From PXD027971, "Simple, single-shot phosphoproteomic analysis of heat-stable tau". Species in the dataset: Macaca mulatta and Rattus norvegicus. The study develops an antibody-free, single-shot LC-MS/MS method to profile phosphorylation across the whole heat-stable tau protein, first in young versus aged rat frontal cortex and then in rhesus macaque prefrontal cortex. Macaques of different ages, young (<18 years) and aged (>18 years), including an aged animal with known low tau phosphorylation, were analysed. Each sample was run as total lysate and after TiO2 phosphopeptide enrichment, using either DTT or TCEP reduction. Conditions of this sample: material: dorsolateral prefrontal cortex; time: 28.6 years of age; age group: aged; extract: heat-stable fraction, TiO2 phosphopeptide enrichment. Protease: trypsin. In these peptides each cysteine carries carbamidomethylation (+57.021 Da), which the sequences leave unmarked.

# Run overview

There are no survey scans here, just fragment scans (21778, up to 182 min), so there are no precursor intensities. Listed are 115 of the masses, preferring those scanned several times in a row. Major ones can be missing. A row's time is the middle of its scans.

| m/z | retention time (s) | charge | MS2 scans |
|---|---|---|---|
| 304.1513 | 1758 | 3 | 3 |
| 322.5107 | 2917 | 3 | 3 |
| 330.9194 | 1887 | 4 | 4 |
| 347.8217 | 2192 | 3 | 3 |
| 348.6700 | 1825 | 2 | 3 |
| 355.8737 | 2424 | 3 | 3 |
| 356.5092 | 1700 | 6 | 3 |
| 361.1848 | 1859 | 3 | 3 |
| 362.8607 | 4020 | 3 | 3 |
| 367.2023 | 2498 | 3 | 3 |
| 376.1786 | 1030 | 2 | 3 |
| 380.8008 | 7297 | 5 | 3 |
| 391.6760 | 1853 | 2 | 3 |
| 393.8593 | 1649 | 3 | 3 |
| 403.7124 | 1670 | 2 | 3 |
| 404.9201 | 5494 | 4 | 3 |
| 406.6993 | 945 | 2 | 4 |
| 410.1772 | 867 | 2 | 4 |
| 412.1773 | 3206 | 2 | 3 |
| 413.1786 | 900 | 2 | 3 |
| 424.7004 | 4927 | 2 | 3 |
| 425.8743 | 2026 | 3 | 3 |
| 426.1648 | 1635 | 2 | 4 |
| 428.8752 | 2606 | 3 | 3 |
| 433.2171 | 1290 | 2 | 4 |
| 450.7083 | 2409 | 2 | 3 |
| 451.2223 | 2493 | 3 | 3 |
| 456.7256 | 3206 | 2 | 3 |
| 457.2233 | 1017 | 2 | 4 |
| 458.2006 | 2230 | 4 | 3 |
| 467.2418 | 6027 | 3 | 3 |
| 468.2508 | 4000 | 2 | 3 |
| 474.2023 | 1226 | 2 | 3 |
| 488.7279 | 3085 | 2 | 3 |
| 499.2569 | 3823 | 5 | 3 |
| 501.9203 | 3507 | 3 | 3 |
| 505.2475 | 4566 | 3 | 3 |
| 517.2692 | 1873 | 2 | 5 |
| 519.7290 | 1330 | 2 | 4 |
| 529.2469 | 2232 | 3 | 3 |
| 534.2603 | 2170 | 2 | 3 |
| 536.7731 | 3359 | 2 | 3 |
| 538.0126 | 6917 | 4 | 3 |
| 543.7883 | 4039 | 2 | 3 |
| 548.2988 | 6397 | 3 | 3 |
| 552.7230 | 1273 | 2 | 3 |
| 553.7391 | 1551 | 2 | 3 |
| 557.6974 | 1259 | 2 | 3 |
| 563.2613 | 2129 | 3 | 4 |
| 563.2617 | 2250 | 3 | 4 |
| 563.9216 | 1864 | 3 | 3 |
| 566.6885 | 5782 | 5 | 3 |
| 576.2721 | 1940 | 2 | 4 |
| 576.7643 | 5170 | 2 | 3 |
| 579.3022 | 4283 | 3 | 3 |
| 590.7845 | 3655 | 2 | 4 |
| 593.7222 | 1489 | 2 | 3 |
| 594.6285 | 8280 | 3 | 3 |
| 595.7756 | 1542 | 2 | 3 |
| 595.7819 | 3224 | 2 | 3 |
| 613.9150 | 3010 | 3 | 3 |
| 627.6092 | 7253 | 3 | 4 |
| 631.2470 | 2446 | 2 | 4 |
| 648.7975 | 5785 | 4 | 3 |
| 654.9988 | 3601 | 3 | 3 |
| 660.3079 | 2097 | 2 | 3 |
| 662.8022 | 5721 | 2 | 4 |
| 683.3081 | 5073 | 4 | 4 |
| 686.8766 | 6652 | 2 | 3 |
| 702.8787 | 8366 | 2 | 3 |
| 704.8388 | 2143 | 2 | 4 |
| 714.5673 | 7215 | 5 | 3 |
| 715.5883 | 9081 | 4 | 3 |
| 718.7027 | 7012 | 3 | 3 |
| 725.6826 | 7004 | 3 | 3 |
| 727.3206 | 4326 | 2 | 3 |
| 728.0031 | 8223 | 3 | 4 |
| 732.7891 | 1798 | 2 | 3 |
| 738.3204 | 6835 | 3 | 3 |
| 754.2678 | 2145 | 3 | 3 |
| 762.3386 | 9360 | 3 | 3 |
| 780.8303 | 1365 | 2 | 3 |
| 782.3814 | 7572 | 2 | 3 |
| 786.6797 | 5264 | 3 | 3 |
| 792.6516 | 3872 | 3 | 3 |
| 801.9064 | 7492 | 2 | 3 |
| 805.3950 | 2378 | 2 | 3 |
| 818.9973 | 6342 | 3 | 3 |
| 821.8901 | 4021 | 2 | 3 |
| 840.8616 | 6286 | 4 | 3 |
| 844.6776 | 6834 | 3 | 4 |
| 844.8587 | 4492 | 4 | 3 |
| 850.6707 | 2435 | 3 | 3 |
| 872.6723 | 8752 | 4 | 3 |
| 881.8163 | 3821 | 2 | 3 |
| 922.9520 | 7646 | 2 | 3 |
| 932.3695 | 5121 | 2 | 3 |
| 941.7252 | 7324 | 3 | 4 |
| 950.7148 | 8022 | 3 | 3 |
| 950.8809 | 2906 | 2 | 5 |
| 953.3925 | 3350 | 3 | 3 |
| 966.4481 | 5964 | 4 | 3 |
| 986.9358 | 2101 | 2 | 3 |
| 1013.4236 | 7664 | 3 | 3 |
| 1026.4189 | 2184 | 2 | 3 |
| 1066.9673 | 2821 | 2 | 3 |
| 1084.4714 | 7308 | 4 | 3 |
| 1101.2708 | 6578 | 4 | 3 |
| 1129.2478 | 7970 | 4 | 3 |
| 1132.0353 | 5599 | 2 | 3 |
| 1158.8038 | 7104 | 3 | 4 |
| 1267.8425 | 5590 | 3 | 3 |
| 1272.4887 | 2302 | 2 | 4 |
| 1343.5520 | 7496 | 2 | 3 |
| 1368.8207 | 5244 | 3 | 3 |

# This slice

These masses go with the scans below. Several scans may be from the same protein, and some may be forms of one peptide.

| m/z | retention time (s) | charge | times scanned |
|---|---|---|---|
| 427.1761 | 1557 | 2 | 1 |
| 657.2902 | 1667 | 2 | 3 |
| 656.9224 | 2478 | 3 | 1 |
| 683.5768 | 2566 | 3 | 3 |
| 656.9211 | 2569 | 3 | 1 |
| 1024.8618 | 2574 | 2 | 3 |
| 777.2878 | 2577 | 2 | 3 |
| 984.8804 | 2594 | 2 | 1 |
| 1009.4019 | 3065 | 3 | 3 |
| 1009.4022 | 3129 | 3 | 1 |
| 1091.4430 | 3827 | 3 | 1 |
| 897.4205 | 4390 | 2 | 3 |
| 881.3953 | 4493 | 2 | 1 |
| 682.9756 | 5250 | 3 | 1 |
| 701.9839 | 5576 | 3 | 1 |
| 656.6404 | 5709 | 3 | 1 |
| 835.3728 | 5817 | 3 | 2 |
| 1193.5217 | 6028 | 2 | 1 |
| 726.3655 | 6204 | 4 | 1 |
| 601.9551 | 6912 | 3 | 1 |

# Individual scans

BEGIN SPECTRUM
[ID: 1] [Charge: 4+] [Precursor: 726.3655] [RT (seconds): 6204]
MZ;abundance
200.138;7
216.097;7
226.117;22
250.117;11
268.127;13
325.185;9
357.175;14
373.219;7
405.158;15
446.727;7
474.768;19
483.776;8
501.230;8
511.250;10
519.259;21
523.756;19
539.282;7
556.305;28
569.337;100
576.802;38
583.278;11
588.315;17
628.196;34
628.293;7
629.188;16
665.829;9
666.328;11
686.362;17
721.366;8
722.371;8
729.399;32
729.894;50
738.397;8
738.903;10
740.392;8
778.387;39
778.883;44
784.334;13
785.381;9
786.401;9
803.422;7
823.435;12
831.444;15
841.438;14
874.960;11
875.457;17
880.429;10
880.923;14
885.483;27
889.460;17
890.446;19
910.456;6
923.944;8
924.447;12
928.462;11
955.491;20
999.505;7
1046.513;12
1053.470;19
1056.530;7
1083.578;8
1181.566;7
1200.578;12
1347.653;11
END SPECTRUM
Top hit: KAPSTAPSTSQSGFPQVANGPRS[Phospho]PPSLR - 90%
From: Microtubule associated protein 1S (MAP1S, A0A1D5Q6Y9)
Ions assigned:
  569.34 y5
  446.73 y7++
  1046.51 y9
  523.76 y9++
  665.83 y12++
  778.39 y14++
  519.26 y14+++
  880.43 y16++
  923.94 y17++
  200.14 b2
  556.31 b6
  740.39 b8
  841.44 b9
  928.46 b10
  1056.53 b11
  1200.58 b13
  1347.65 b14
  474.77 y9-H3PO4++
  729.40 y14-H3PO4++
  831.44 y16-H3PO4++
  874.96 y17-H3PO4++
  539.28 b6-NH3
  722.37 b8-H2O
  823.44 b9-H2O
  910.46 b10-H2O
  216.10 int(SQ)
  226.12 int(PQ)
  325.19 int(PQV)
  357.18 int(APST)
  501.23 int(PSTSQ)
  666.33 y12++ isotope
  778.88 y14++ isotope
  875.46 y17-H3PO4++ isotope
  880.92 y16++ isotope
  924.45 y17++ isotope

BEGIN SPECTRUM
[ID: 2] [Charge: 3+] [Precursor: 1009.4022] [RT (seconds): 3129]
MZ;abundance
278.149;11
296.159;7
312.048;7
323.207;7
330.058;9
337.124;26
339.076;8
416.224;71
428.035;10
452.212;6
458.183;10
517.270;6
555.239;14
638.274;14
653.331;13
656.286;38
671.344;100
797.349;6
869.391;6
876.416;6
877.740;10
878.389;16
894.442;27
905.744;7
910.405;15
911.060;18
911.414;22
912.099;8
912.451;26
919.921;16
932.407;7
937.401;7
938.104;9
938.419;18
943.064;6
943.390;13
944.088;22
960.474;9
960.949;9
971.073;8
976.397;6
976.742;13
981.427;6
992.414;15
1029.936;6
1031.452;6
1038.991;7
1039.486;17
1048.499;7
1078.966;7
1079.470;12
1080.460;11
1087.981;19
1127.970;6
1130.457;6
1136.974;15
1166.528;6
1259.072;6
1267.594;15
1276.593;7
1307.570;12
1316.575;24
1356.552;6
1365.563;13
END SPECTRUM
Top hit: TPPSSGEPPKSGDRS[Phospho]GYSS[Phospho]PGS[Phospho]PGTPGSR - 40% or TPPSSGEPPKSGDRSGY[Phospho]SS[Phospho]PGS[Phospho]PGTPGSR - 35%
The fragments leave the site open.
From: a variant or close relative of Microtubule-associated protein tau (MAPT, P57786), if the peptide is right
Ions assigned (top candidate):
  416.22 y4
  517.27 y5
  671.34 y7
  992.41 y10
  296.16 b3
  656.29 b7
  653.33 y7-H2O
  894.44 y10-H3PO4
  1136.97 y22-H3PO4++
  1365.56 y27-H3PO4++
  278.15 b3-H2O
  452.21 b5-H2O
  638.27 b7-H2O
  960.47 b10-H2O
  1048.50 b11-NH3
  976.74 prec-H3PO4+++
  323.21 int(PPK)
  458.18 int(PSSGE)
  555.24 int(PPSSGE)

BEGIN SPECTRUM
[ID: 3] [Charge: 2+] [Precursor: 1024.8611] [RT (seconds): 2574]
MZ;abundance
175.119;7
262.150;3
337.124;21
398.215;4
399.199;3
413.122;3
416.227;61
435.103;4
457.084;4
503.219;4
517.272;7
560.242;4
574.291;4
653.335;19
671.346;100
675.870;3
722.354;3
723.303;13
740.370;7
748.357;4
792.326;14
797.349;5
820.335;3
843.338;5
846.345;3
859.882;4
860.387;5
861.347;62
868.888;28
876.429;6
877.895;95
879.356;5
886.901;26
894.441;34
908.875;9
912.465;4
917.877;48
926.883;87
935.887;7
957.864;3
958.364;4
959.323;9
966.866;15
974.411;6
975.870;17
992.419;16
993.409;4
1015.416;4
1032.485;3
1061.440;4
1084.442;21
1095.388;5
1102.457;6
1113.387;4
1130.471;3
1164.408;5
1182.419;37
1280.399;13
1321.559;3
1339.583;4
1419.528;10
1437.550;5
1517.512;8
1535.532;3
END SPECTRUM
Top hit: SGDRSGYS[Phospho]S[Phospho]PGS[Phospho]PGTPGSR - 99%
From: Microtubule-associated protein tau (MAPT, P57786)
Ions assigned:
  175.12 y1
  262.15 y2
  416.23 y4
  517.27 y5
  574.29 y6
  671.35 y7
  992.42 y10
  503.22 b5
  560.24 b6
  723.30 b7
  398.22 y4-H2O
  399.20 y4-NH3
  653.34 y7-H2O
  740.37 y8-H3PO4
  820.34 y8-H2O
  894.44 y10-H3PO4
  974.41 y10-H2O
  1061.44 y11-H3PO4
  792.33 b8-H3PO4
  959.32 b9-H3PO4
  1113.39 b11-H3PO4
  1280.40 b12-H3PO4
  975.87 prec-H3PO4++

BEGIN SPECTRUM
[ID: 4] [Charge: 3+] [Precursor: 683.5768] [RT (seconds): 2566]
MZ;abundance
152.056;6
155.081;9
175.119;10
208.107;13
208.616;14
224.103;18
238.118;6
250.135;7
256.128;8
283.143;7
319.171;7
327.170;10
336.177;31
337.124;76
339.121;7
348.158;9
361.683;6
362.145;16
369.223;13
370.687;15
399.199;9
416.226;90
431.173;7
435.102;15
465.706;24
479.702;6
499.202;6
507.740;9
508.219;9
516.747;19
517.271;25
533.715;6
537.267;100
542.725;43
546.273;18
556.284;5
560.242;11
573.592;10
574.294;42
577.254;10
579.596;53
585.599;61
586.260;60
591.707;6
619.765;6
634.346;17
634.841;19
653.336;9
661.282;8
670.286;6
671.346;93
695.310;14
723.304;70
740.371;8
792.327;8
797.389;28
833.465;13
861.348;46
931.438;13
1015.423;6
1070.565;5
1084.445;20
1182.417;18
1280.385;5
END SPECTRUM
The same neutral mass as scan 3, in a different charge state and at about the same time. Shared peaks include scan 3's b6, b7, y1, y4, y5, y6 and y7.
Top hit: SGDRSGYS[Phospho]S[Phospho]PGS[Phospho]PGTPGSR - 95%
From: Microtubule-associated protein tau (MAPT, P57786)
Ions assigned:
  175.12 y1
  319.17 y3
  416.23 y4
  208.62 y4++
  517.27 y5
  574.29 y6
  671.35 y7
  336.18 y7++
  560.24 b6
  723.30 b7
  399.20 y4-NH3
  250.14 y5-H2O++
  556.28 y6-H2O
  653.34 y7-H2O
  327.17 y7-H2O++
  740.37 y8-H3PO4
  370.69 y8-H3PO4++
  797.39 y9-H3PO4
  792.33 b8-H3PO4
  1280.39 b12-H3PO4
  695.31 a7
  238.12 int(PGT-H2O)
  256.13 int(PGT)

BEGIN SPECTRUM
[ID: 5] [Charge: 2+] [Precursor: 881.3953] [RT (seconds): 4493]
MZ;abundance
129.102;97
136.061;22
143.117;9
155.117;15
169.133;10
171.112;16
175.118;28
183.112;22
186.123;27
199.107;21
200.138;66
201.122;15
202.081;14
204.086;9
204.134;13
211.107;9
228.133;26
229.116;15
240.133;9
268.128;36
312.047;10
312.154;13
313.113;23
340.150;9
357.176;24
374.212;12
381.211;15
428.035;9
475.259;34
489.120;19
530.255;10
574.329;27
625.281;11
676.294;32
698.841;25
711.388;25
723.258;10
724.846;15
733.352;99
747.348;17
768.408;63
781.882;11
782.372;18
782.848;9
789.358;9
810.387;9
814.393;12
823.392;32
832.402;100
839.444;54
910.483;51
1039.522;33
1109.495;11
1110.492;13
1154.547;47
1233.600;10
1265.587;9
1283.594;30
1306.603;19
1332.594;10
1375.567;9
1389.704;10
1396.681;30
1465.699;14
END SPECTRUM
Top hit: TPS[Phospho]LEDEAAGHVTQAR - 99%
From: Microtubule-associated protein tau (MAPT, P57786)
Ions assigned:
  175.12 y1
  374.21 y3
  475.26 y4
  574.33 y5
  711.39 y6
  768.41 y7
  839.44 y8
  910.48 y9
  1039.52 y10
  1154.55 y11
  1283.59 y12
  1396.68 y13
  698.84 y13++
  199.11 b2
  723.26 b6
  1265.59 y12-H2O
  1465.70 y14-H3PO4
  733.35 y14-H3PO4++
  781.88 y15-H3PO4++
  268.13 b3-H3PO4
  381.21 b4-H3PO4
  625.28 b6-H3PO4
  171.11 a2
  832.40 prec-H3PO4++
  183.11 int(VT-H2O)
  201.12 int(VT)

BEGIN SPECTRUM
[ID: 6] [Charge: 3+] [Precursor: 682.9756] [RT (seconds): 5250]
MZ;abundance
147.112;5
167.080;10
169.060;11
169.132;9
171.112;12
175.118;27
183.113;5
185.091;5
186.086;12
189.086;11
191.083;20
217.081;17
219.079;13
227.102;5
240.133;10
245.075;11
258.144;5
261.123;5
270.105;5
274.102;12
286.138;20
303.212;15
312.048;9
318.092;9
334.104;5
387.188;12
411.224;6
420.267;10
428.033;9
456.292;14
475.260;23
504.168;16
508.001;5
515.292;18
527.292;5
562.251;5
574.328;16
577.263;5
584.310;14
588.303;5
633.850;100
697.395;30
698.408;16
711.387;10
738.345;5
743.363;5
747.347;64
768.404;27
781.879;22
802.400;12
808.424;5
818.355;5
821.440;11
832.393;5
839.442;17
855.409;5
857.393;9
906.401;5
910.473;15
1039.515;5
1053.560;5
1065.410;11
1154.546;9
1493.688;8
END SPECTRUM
Relative to scan 5, the neutral mass is about 285.13 Da heavier. Shared peaks include that scan's y4, y5, y6, y7, y8, y9, y10 and y11.
Top hit: IGDTPS[Phospho]LEDEAAGHVTQAR - 98%
From: Microtubule-associated protein tau (MAPT, P57786)
Ions assigned:
  175.12 y1
  475.26 y4
  574.33 y5
  711.39 y6
  768.40 y7
  839.44 y8
  910.47 y9
  1039.52 y10
  1154.55 y11
  171.11 b2
  286.14 b3
  387.19 b4
  821.44 y8-H2O
  411.22 y8-H2O++
  781.88 y15-H3PO4++
  832.39 y16-H3PO4++
  258.14 a3
  274.10 int(GDT)

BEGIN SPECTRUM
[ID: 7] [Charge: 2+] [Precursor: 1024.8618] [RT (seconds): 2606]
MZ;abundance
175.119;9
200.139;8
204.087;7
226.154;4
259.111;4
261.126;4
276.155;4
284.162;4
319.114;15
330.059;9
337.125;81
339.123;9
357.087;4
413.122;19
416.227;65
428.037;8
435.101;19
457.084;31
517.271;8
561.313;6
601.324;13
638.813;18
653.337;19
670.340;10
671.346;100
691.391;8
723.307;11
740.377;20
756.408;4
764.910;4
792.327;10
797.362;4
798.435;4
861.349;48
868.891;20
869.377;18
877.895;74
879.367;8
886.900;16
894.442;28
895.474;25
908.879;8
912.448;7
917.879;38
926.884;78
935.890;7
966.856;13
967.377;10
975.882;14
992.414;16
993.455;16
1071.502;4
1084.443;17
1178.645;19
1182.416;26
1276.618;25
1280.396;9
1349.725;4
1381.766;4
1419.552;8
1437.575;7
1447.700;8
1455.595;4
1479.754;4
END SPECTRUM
Top hit: S[Phospho]GDRSGYSS[Phospho]PGS[Phospho]PGTPGSR - 45% or SGDRSGYS[Phospho]S[Phospho]PGS[Phospho]PGTPGSR - 45%
The fragments leave the site open.
From: Microtubule-associated protein tau (MAPT, P57786)
Ions assigned (top candidate):
  175.12 y1
  416.23 y4
  517.27 y5
  671.35 y7
  992.41 y10
  653.34 y7-H2O
  740.38 y8-H3PO4
  894.44 y10-H3PO4
  1455.60 y15-H3PO4
  792.33 b8-H3PO4
  1280.40 b12-H3PO4
  975.88 prec-H3PO4++

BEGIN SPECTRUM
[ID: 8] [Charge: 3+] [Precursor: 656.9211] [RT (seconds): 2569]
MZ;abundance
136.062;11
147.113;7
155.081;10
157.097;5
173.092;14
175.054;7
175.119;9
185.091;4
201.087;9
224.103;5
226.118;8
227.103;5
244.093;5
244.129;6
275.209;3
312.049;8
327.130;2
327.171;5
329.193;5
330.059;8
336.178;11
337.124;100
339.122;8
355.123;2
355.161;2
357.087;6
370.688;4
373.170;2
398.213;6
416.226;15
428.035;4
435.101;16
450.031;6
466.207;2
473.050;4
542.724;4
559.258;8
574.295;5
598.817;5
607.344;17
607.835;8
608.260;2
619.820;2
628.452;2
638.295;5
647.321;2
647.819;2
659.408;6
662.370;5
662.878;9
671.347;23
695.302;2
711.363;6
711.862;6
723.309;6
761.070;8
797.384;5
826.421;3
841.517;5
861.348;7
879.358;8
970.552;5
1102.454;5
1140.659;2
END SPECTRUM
Against scan 3, the neutral mass is about 79.97 Da lighter. The peaks in common include that scan's b7, y1, y4, y6 and y7.
Top hit: SGDRSGYSS[Phospho]PGS[Phospho]PGTPGSR - 65% or SGDRSGYS[Phospho]SPGS[Phospho]PGTPGSR - 25%
The fragments leave the site open.
From: Microtubule-associated protein tau (MAPT, P57786)
Ions assigned (top candidate):
  175.12 y1
  416.23 y4
  574.30 y6
  671.35 y7
  336.18 y7++
  723.31 b7
  398.21 y4-H2O
  327.17 y7-H2O++
  370.69 y8-H3PO4++
  797.38 y9-H3PO4
  879.36 b9-H3PO4

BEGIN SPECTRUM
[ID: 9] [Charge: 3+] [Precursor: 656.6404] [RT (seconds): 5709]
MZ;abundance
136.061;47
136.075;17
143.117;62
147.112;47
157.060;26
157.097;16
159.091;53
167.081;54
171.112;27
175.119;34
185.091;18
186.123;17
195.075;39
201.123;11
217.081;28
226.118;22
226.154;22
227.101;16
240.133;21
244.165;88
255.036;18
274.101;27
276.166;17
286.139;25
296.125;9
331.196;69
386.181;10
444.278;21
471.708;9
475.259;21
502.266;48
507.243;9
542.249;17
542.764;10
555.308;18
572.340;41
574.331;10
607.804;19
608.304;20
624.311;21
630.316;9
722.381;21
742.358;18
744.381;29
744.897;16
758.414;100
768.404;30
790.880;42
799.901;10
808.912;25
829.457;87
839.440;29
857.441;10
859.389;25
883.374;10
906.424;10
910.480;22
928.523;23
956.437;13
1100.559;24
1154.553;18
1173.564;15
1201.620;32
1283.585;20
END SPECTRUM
Top hit: SS[Phospho]PETGKTGDVAWQISPK - 75% or S[Phospho]SPETGKTGDVAWQISPK - 20%
The fragments leave the site open.
From: Protein prune homolog 2 (PRUNE2, A0A1D5QMC1)
Ions assigned (top candidate):
  147.11 y1
  244.17 y2
  331.20 y3
  444.28 y4
  572.34 y5
  758.41 y6
  829.46 y7
  928.52 y8
  1100.56 y10
  1201.62 y11
  808.91 y15++
  857.44 y16++
  255.04 b2
  226.15 y2-H2O
  157.10 y3-H2O++
  555.31 y5-NH3
  799.90 y15-H2O++
  157.06 b2-H3PO4
  471.71 b10-H3PO4++
  143.12 int(VA-CO)
  167.08 int(SP-H2O)
  171.11 int(VA)
  185.09 int(SP)
  186.12 int(GK)
  201.12 int(IS)
  227.10 int(PE)
  274.10 int(TGD)
  286.14 int(DVA)
  386.18 int(AWQ)
  159.09 imm. W

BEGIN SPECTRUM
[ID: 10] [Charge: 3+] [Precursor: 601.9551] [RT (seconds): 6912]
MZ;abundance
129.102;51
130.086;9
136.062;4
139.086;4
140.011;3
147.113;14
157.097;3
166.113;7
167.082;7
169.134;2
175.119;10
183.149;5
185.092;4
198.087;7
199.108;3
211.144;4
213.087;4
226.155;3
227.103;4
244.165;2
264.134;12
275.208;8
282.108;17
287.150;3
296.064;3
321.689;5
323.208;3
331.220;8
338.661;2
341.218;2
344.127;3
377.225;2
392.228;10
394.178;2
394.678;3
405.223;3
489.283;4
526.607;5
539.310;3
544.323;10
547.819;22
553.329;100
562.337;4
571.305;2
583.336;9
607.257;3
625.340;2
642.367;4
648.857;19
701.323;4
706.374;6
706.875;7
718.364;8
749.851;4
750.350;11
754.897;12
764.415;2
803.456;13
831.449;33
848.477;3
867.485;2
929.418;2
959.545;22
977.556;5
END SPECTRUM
Top hit: GAS[Phospho]PDMAPILEPVDRR - 99%
From: Protein prune homolog 2 (PRUNE2, A0A1D5QMC1)
Ions assigned:
  175.12 y1
  331.22 y2
  166.11 y2++
  642.37 y5
  321.69 y5++
  547.82 y9++
  583.34 y10++
  648.86 y11++
  706.37 y12++
  754.90 y13++
  296.06 b3
  625.34 y5-NH3
  539.31 y9-NH3++
  198.09 b3-H3PO4
  344.13 int(PDM)
  706.88 y12++ isotope

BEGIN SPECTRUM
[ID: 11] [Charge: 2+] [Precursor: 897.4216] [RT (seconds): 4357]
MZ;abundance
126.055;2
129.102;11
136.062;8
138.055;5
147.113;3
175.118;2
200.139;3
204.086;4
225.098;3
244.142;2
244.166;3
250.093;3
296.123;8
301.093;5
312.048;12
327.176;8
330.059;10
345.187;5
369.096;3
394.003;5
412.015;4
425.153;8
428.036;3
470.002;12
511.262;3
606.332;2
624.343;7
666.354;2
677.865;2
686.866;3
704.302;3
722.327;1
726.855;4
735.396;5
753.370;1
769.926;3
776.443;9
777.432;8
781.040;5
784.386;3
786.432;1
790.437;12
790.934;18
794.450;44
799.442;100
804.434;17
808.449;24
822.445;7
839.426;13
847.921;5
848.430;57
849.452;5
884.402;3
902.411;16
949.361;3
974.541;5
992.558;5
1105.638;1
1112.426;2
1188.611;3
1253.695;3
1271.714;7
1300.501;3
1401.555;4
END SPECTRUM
Top hit: SRT[Phospho]PSLPT[Phospho]PPAREPK - 60% or S[Phospho]RTPSLPT[Phospho]PPAREPK - 35%
The fragments leave the site open.
From: Microtubule-associated protein tau (MAPT, P57786)
Ions assigned (top candidate):
  147.11 y1
  244.17 y2
  794.45 y7
  244.14 b2
  425.15 b3
  722.33 b6
  129.10 y1-H2O
  776.44 y7-H2O
  777.43 y7-NH3
  974.54 y9-H3PO4
  1271.71 y12-H3PO4
  327.18 b3-H3PO4
  511.26 b5-H3PO4
  624.34 b6-H3PO4
  704.30 b6-H2O
  902.41 b8-H3PO4
  726.86 b13-H3PO4++
  848.43 prec-H3PO4++

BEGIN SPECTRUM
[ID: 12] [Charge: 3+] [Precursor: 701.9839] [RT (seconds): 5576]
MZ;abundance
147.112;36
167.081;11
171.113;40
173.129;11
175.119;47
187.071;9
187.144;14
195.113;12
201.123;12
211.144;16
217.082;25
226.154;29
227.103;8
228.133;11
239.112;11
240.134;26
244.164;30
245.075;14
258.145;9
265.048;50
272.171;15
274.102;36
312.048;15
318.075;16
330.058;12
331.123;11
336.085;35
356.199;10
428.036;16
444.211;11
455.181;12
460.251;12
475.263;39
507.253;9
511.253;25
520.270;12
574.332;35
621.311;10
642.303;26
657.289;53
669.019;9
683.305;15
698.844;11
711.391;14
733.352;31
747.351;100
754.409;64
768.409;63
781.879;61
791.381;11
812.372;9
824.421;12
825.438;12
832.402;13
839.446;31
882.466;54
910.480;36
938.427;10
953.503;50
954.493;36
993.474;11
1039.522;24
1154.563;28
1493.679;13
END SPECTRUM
Against scan 6, this peptide measures about 57.02 Da heavier. Recurring here: that scan's y4, y5, y6, y7, y8, y9, y10 and y11. Moved by the same mass: scan 6's b2 to 228.13 (b3 here), b4 to 444.21 (b5 here).
Top hit: GIGDTPS[Phospho]LEDEAAGHVTQAR - 99%
From: Microtubule-associated protein tau (MAPT, P57786)
Ions assigned:
  175.12 y1
  475.26 y4
  574.33 y5
  711.39 y6
  356.20 y6++
  768.41 y7
  839.45 y8
  910.48 y9
  1039.52 y10
  520.27 y10++
  1154.56 y11
  642.30 y12++
  698.84 y13++
  171.11 b2
  228.13 b3
  444.21 b5
  511.25 y10-H2O++
  733.35 y14-H3PO4++
  781.88 y15-H3PO4++
  832.40 y16-H3PO4++
  274.10 int(GDT)

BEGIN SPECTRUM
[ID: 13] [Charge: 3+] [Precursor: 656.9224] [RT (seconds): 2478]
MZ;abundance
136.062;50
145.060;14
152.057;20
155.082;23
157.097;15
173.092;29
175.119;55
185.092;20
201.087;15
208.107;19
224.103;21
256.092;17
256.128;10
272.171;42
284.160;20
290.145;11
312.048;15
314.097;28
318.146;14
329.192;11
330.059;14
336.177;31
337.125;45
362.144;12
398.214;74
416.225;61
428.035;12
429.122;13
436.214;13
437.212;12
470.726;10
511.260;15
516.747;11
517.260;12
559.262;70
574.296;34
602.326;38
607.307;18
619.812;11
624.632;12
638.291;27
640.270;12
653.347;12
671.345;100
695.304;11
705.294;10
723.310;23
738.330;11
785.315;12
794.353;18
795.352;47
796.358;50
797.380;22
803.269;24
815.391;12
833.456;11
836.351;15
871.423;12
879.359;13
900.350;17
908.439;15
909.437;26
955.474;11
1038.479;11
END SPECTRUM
Top hit: SGDRSGYSS[Phospho]PGS[Phospho]PGTPGSR - 25% or SGDRS[Phospho]GYSSPGS[Phospho]PGTPGSR - 20% or SGDRSGYS[Phospho]SPGS[Phospho]PGTPGSR - 20% or S[Phospho]GDRSGYSSPGS[Phospho]PGTPGSR - 10%
The fragments leave the site open.
From: Microtubule-associated protein tau (MAPT, P57786), if the peptide is right
Ions assigned (top candidate):
  175.12 y1
  416.23 y4
  574.30 y6
  671.35 y7
  336.18 y7++
  145.06 b2
  723.31 b7
  398.21 y4-H2O
  797.38 y9-H3PO4
  705.29 b7-H2O
  879.36 b9-H3PO4
  256.13 int(PGT)

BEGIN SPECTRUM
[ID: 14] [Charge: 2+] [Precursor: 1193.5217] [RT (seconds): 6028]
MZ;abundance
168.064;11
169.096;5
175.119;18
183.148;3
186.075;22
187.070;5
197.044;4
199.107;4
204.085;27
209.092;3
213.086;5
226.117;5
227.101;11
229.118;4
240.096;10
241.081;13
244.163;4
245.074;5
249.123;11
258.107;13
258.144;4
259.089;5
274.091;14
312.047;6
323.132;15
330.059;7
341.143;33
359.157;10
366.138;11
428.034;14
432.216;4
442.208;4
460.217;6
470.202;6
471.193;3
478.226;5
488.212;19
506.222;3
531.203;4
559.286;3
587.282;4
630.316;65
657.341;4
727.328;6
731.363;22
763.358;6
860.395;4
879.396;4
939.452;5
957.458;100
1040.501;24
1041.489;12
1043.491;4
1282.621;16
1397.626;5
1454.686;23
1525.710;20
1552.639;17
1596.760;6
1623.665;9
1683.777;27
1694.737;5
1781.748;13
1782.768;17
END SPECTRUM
Top hit: EQTFVSAAGDELT[Phospho]PETPTQER - 99%
From: Protein prune homolog 2 (PRUNE2, A0A1D5QMC1)
Ions assigned:
  175.12 y1
  432.22 y3
  630.32 y5
  731.36 y6
  860.40 y7
  957.46 y8
  1552.64 y13
  1623.67 y14
  1694.74 y15
  1781.75 y16
  258.11 b2
  359.16 b3
  506.22 b4
  763.36 b7
  939.45 y8-H2O
  1040.50 y9-H3PO4
  1282.62 y11-H3PO4
  1397.63 y12-H3PO4
  1454.69 y13-H3PO4
  1525.71 y14-H3PO4
  1596.76 y15-H3PO4
  1683.78 y16-H3PO4
  240.10 b2-H2O
  241.08 b2-NH3
  341.14 b3-H2O
  488.21 b4-H2O
  587.28 b5-H2O
  478.23 a4
  199.11 int(TP)
  209.09 int(PE-H2O)
  227.10 int(PE)
  245.07 int(DE)
  249.12 int(TF)
  258.14 int(VSA)

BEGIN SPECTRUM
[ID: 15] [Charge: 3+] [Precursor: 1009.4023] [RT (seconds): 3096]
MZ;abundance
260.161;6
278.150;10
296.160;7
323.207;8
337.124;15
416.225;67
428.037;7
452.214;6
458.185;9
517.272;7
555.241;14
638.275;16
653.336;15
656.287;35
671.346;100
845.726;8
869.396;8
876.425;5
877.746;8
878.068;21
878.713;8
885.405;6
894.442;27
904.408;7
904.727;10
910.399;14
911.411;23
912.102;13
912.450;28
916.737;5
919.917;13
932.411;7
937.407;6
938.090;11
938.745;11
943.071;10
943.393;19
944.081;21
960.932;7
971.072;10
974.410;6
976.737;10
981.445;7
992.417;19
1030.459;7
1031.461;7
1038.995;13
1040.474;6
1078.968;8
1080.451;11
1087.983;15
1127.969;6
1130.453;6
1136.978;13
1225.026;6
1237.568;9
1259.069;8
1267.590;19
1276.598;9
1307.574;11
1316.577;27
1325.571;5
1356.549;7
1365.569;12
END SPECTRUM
Top hit: TPPSSGEPPKSGDRS[Phospho]GYS[Phospho]SPGS[Phospho]PGTPGSR - 35% or TPPSSGEPPKSGDRSGY[Phospho]S[Phospho]SPGS[Phospho]PGTPGSR - 30% or TPPSSGEPPKSGDRS[Phospho]GY[Phospho]SSPGS[Phospho]PGTPGSR - 15%
The fragments leave the site open.
From: a variant or close relative of Microtubule-associated protein tau (MAPT, P57786), if the peptide is right
Ions assigned (top candidate):
  416.23 y4
  517.27 y5
  671.35 y7
  992.42 y10
  296.16 b3
  656.29 b7
  1237.57 b13
  653.34 y7-H2O
  894.44 y10-H3PO4
  974.41 y10-H2O
  1136.98 y22-H3PO4++
  1365.57 y27-H3PO4++
  278.15 b3-H2O
  452.21 b5-H2O
  638.28 b7-H2O
  976.74 prec-H3PO4+++
  323.21 int(PPK)
  458.19 int(PSSGE)
  555.24 int(PPSSGE)

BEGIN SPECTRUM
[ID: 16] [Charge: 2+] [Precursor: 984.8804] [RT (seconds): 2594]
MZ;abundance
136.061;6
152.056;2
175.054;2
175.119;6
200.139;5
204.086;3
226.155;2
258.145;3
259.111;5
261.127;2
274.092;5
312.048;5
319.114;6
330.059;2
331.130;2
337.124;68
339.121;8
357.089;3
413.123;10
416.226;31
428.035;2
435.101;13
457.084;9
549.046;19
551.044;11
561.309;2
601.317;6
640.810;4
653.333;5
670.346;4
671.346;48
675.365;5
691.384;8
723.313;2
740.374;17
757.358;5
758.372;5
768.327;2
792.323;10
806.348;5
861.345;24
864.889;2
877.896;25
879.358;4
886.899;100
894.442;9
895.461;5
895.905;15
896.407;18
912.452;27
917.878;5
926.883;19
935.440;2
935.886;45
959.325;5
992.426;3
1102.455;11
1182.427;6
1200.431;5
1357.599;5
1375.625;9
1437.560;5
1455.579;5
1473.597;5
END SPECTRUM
Top hit: SGDRSGYSS[Phospho]PGS[Phospho]PGTPGSR - 30% or SGDRSGYS[Phospho]SPGS[Phospho]PGTPGSR - 20% or SGDRSGYS[Phospho]S[Phospho]PGSPGTPGSR - 15% or S[Phospho]GDRSGYSSPGS[Phospho]PGTPGSR - 15%
The fragments leave the site open.
From: Microtubule-associated protein tau (MAPT, P57786), if the peptide is right
Ions assigned (top candidate):
  175.12 y1
  416.23 y4
  671.35 y7
  992.43 y10
  723.31 b7
  653.33 y7-H2O
  740.37 y8-H3PO4
  894.44 y10-H3PO4
  806.35 y16-H3PO4++
  792.32 b8-H2O
  879.36 b9-H3PO4
  959.33 b9-H2O
  1200.43 b12-H3PO4
  1455.58 b15-H3PO4
  935.89 prec-H3PO4++

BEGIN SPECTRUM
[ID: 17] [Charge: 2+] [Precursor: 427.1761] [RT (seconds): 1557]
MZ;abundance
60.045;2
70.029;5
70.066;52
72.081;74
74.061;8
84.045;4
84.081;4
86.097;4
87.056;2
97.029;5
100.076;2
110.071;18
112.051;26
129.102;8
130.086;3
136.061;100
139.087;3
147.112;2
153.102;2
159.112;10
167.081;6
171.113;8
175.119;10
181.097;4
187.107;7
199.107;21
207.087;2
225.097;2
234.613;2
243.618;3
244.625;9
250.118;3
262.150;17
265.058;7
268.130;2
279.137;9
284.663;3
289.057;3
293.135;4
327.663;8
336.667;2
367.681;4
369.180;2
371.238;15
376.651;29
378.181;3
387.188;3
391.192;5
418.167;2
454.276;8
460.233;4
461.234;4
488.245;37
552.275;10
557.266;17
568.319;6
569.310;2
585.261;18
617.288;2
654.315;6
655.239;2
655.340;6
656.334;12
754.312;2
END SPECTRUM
Top hit: TPS[Phospho]PESR - 99%
From: Microtubule associated protein 1S (MAP1S, A0A1D5Q6Y9)
Ions assigned:
  175.12 y1
  262.15 y2
  391.19 y3
  488.25 y4
  244.63 y4++
  655.24 y5
  376.65 y6++
  199.11 b2
  557.27 y5-H3PO4
  279.14 y5-H3PO4++
  654.32 y6-H3PO4
  327.66 y6-H3PO4++
  181.10 b2-H2O
  268.13 b3-H3PO4
  74.06 a1
  171.11 a2
  418.17 prec-H2O++
  60.05 imm. S
  70.07 imm. P
  84.05 imm. E-H2O

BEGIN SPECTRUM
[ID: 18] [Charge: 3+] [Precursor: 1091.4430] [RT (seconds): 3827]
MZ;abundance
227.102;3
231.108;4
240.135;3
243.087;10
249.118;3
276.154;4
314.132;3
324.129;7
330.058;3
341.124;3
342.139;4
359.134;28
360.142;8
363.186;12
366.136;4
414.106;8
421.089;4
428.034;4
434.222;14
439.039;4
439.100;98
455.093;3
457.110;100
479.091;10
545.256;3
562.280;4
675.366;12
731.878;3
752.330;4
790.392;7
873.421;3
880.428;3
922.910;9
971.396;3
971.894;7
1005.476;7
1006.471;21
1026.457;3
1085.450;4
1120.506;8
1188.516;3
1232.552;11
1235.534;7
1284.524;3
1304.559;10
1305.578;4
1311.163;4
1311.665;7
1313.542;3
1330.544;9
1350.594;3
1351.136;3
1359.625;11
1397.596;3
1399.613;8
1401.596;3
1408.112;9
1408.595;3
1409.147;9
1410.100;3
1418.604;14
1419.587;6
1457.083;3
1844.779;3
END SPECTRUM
Top hit: GSSQPASHKGS[Phospho]PEPSEINS[Phospho]DDNTDLQASEK - 85% or GSSQPASHKGS[Phospho]PEPS[Phospho]EINSDDNTDLQASEK - 10%
The fragments leave the site open.
From: Protein prune homolog 2 (PRUNE2, A0A1D5QMC1)
Ions assigned (top candidate):
  276.15 y2
  363.19 y3
  434.22 y4
  562.28 y5
  675.37 y6
  790.39 y7
  1005.48 y9
  1120.51 y10
  1235.53 y11
  971.89 y17++
  1457.08 y26++
  752.33 b8
  880.43 b9
  1330.54 b13
  545.26 y5-NH3
  873.42 y8-H2O
  1304.56 y12-H3PO4
  1418.60 y13-H3PO4
  922.91 y17-H3PO4++
  1408.11 y26-H3PO4++
  342.14 b4-H2O
  1006.47 b11-H3PO4
  1232.55 b13-H3PO4
  1085.45 prec-H2O+++
  314.13 int(EPS)

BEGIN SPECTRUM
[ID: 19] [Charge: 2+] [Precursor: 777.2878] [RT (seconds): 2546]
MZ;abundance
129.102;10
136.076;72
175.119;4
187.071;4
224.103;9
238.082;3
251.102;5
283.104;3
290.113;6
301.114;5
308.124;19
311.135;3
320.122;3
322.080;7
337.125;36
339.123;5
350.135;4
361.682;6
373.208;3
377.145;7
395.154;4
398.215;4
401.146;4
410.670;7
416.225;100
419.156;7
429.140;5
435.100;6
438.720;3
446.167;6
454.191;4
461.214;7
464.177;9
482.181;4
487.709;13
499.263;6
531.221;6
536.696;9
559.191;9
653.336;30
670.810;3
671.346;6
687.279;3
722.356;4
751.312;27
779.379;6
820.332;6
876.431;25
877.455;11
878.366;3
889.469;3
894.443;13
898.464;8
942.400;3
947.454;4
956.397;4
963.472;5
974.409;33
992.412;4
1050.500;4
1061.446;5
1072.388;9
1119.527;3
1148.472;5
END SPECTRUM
Top hit: SGYSSPGS[Phospho]PGT[Phospho]PGSR - 98%
From: Microtubule-associated protein tau (MAPT, P57786)
Ions assigned:
  175.12 y1
  416.23 y4
  751.31 y7
  1072.39 y10
  536.70 y10++
  308.12 b3
  395.15 b4
  398.22 y4-H2O
  499.26 y5-H3PO4
  653.34 y7-H3PO4
  820.33 y8-H3PO4
  410.67 y8-H3PO4++
  974.41 y10-H3PO4
  487.71 y10-H3PO4++
  1061.45 y11-H3PO4
  531.22 y11-H3PO4++
  1148.47 y12-H3PO4
  290.11 b3-H2O
  377.15 b4-H2O
  464.18 b5-H2O
  251.10 int(YS)
  322.08 int(PGS[Phospho])
  136.08 imm. Y

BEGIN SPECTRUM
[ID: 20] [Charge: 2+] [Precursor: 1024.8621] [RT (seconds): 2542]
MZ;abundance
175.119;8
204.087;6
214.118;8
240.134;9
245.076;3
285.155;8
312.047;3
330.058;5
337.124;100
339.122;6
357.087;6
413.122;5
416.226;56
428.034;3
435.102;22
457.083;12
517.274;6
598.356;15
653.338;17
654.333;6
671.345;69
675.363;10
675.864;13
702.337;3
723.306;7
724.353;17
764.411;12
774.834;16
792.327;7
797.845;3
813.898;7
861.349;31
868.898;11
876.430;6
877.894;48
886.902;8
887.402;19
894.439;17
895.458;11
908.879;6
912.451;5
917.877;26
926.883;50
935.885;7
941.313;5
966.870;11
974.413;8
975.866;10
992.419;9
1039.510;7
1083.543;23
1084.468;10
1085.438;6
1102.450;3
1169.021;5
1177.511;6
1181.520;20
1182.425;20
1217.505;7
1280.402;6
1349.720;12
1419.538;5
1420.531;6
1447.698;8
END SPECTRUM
The same neutral mass as scan 4, at another charge and at about the same time. Shared peaks include scan 4's b7, y1, y4, y5 and y7.
Top hit: SGDRSGYS[Phospho]S[Phospho]PGS[Phospho]PGTPGSR - 80% or S[Phospho]GDRSGYSS[Phospho]PGS[Phospho]PGTPGSR - 10%
The fragments leave the site open.
From: Microtubule-associated protein tau (MAPT, P57786)
Ions assigned (top candidate):
  175.12 y1
  416.23 y4
  517.27 y5
  671.35 y7
  992.42 y10
  723.31 b7
  653.34 y7-H2O
  894.44 y10-H3PO4
  974.41 y10-H2O
  792.33 b8-H3PO4
  1280.40 b12-H3PO4
  975.87 prec-H3PO4++

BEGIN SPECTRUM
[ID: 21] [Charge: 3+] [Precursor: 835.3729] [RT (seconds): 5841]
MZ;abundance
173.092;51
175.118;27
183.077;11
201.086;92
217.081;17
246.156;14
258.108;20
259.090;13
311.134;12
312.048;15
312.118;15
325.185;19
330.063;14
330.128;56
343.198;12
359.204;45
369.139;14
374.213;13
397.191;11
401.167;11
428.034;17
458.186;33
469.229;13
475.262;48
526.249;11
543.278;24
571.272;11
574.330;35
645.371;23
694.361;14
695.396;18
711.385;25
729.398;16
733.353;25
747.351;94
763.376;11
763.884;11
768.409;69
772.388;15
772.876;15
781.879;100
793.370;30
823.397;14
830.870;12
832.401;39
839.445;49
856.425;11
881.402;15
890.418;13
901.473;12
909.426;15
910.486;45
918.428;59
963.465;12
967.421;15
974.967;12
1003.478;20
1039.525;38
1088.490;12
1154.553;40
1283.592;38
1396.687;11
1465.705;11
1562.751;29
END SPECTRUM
Against scan 12, the neutral mass is about 400.17 Da heavier. Shared peaks include that scan's y4, y5, y6, y7, y8, y9, y10 and y11. Moved by the same mass: scan 12's b2 to 571.27 (b6 here).
Top hit: AEEAGIGDTPS[Phospho]LEDEAAGHVTQAR - 99%
From: Microtubule-associated protein tau (MAPT, P57786)
Ions assigned:
  175.12 y1
  246.16 y2
  374.21 y3
  475.26 y4
  574.33 y5
  711.39 y6
  768.41 y7
  839.45 y8
  910.49 y9
  1039.53 y10
  1154.55 y11
  1283.59 y12
  1396.69 y13
  830.87 y15++
  881.40 y16++
  967.42 y18++
  201.09 b2
  330.13 b3
  401.17 b4
  458.19 b5
  571.27 b6
  694.36 y6-NH3
  1465.71 y14-H3PO4
  733.35 y14-H3PO4++
  1562.75 y15-H3PO4
  781.88 y15-H3PO4++
  832.40 y16-H3PO4++
  918.43 y18-H3PO4++
  974.97 y19-H3PO4++
  1003.48 y20-H3PO4++
  183.08 b2-H2O
  312.12 b3-H2O
  173.09 a2
  543.28 a6
  217.08 int(DT)
  258.11 int(EAG)
  259.09 int(EE)

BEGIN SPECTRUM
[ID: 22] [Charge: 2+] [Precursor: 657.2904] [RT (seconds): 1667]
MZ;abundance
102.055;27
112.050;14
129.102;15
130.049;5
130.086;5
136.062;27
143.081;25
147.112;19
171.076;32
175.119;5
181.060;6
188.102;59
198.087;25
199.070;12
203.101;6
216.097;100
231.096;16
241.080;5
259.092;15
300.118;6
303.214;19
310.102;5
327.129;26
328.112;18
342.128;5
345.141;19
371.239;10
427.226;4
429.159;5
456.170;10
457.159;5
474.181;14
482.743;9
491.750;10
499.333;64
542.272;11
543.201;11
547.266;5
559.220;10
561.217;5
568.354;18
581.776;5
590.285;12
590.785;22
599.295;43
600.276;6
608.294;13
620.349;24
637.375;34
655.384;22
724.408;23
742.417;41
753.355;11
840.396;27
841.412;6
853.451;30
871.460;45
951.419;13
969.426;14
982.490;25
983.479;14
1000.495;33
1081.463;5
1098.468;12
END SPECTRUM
Top hit: NTEESSS[Phospho]PVRK - 98%
From: Zinc finger CCCH-type containing 13 (ZC3H13, F7HQZ5)
Ions assigned:
  147.11 y1
  303.21 y2
  499.33 y4
  753.36 y6
  840.40 y7
  969.43 y8
  1098.47 y9
  600.28 y10++
  216.10 b2
  345.14 b3
  474.18 b4
  561.22 b5
  129.10 y1-H2O
  130.09 y1-NH3
  568.35 y5-H3PO4
  655.38 y6-H3PO4
  742.42 y7-H3PO4
  871.46 y8-H3PO4
  951.42 y8-H2O
  1000.50 y9-H3PO4
  1081.46 y9-NH3
  198.09 b2-H2O
  199.07 b2-NH3
  327.13 b3-H2O
  328.11 b3-NH3
  456.17 b4-H2O
  457.16 b4-NH3
  543.20 b5-H2O
  188.10 a2
  608.29 prec-H3PO4++
  203.10 int(TE-CO)
  231.10 int(TE)
  241.08 int(EE-H2O)
  259.09 int(EE)
  102.06 imm. E

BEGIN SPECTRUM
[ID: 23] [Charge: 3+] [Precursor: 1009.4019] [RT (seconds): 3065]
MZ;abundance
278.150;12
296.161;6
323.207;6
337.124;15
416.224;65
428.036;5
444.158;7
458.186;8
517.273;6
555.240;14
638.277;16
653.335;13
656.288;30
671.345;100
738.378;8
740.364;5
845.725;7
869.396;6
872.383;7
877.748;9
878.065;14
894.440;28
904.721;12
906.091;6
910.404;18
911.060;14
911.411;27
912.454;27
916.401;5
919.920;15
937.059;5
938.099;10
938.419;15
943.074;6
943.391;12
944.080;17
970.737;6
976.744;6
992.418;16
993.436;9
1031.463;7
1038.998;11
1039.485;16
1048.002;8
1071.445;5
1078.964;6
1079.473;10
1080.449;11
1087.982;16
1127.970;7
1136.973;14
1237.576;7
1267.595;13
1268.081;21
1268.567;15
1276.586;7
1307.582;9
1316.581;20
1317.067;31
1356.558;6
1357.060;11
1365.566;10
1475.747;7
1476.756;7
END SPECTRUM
Top hit: TPPSSGEPPKSGDRS[Phospho]GYSS[Phospho]PGS[Phospho]PGTPGSR - 45% or TPPSSGEPPKSGDRSGY[Phospho]SS[Phospho]PGS[Phospho]PGTPGSR - 35%
The fragments leave the site open.
From: a variant or close relative of Microtubule-associated protein tau (MAPT, P57786), if the peptide is right
Ions assigned (top candidate):
  416.22 y4
  517.27 y5
  671.35 y7
  992.42 y10
  296.16 b3
  656.29 b7
  1237.58 b13
  653.34 y7-H2O
  740.36 y8-H3PO4
  894.44 y10-H3PO4
  1136.97 y22-H3PO4++
  1365.57 y27-H3PO4++
  278.15 b3-H2O
  638.28 b7-H2O
  976.74 prec-H3PO4+++
  323.21 int(PPK)
  458.19 int(PSSGE)
  555.24 int(PPSSGE)

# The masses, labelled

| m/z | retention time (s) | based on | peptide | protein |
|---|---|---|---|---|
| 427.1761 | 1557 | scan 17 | TPS[Phospho]PESR | MAP1S |
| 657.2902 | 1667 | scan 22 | NTEESSS[Phospho]PVRK | ZC3H13 |
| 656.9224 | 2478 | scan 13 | SGDRSGYSS[Phospho]PGS[Phospho]PGTPGSR (only a guess) | MAPT, if the peptide is right |
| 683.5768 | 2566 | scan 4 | SGDRSGYS[Phospho]S[Phospho]PGS[Phospho]PGTPGSR | MAPT |
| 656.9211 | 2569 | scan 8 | SGDRSGYSS[Phospho]PGS[Phospho]PGTPGSR (site uncertain) | MAPT |
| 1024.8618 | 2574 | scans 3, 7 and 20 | SGDRSGYS[Phospho]S[Phospho]PGS[Phospho]PGTPGSR | MAPT |
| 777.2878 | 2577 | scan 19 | SGYSSPGS[Phospho]PGT[Phospho]PGSR | MAPT |
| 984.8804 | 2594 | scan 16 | SGDRSGYSS[Phospho]PGS[Phospho]PGTPGSR (only a guess) | MAPT, if the peptide is right |
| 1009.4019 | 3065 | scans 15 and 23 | TPPSSGEPPKSGDRS[Phospho]GYSS[Phospho]PGS[Phospho]PGTPGSR (only a guess) | a variant or close relative of MAPT, if the peptide is right |
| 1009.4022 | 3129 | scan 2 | TPPSSGEPPKSGDRS[Phospho]GYSS[Phospho]PGS[Phospho]PGTPGSR (only a guess) | a variant or close relative of MAPT, if the peptide is right |
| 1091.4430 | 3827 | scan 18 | GSSQPASHKGS[Phospho]PEPSEINS[Phospho]DDNTDLQASEK (site uncertain) | PRUNE2 |
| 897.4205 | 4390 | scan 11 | SRT[Phospho]PSLPT[Phospho]PPAREPK (site uncertain) | MAPT |
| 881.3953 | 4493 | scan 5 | TPS[Phospho]LEDEAAGHVTQAR | MAPT |
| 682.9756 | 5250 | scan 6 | IGDTPS[Phospho]LEDEAAGHVTQAR | MAPT |
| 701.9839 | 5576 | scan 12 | GIGDTPS[Phospho]LEDEAAGHVTQAR | MAPT |
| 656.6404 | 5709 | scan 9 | SS[Phospho]PETGKTGDVAWQISPK (site uncertain) | PRUNE2 |
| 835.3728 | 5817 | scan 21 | AEEAGIGDTPS[Phospho]LEDEAAGHVTQAR | MAPT |
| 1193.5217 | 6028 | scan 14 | EQTFVSAAGDELT[Phospho]PETPTQER | PRUNE2 |
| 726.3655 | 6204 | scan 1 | KAPSTAPSTSQSGFPQVANGPRS[Phospho]PPSLR | MAP1S |
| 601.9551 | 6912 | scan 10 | GAS[Phospho]PDMAPILEPVDRR | PRUNE2 |

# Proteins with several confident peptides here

- Scans 1 and 17: 2 peptides of Microtubule associated protein 1S (MAP1S, A0A1D5Q6Y9). These scans cover residues 564-591 and 642-648 of its 1163 residues.
- Scans 3, 4, 5, 6, 7, 8, 11, 12, 19, 20 and 21: 7 peptides of Microtubule-associated protein tau (MAPT, P57786). These scans cover residues 103-126 and 209-242 of its 459 residues. Scans 2, 13, 15, 16 and 23 may belong here too.
- Scans 9, 10, 14 and 18: 4 peptides of Protein prune homolog 2 (PRUNE2, A0A1D5QMC1). These scans cover residues 1787-1804, 1936-1956 and 2177-2222 of its 3119 residues.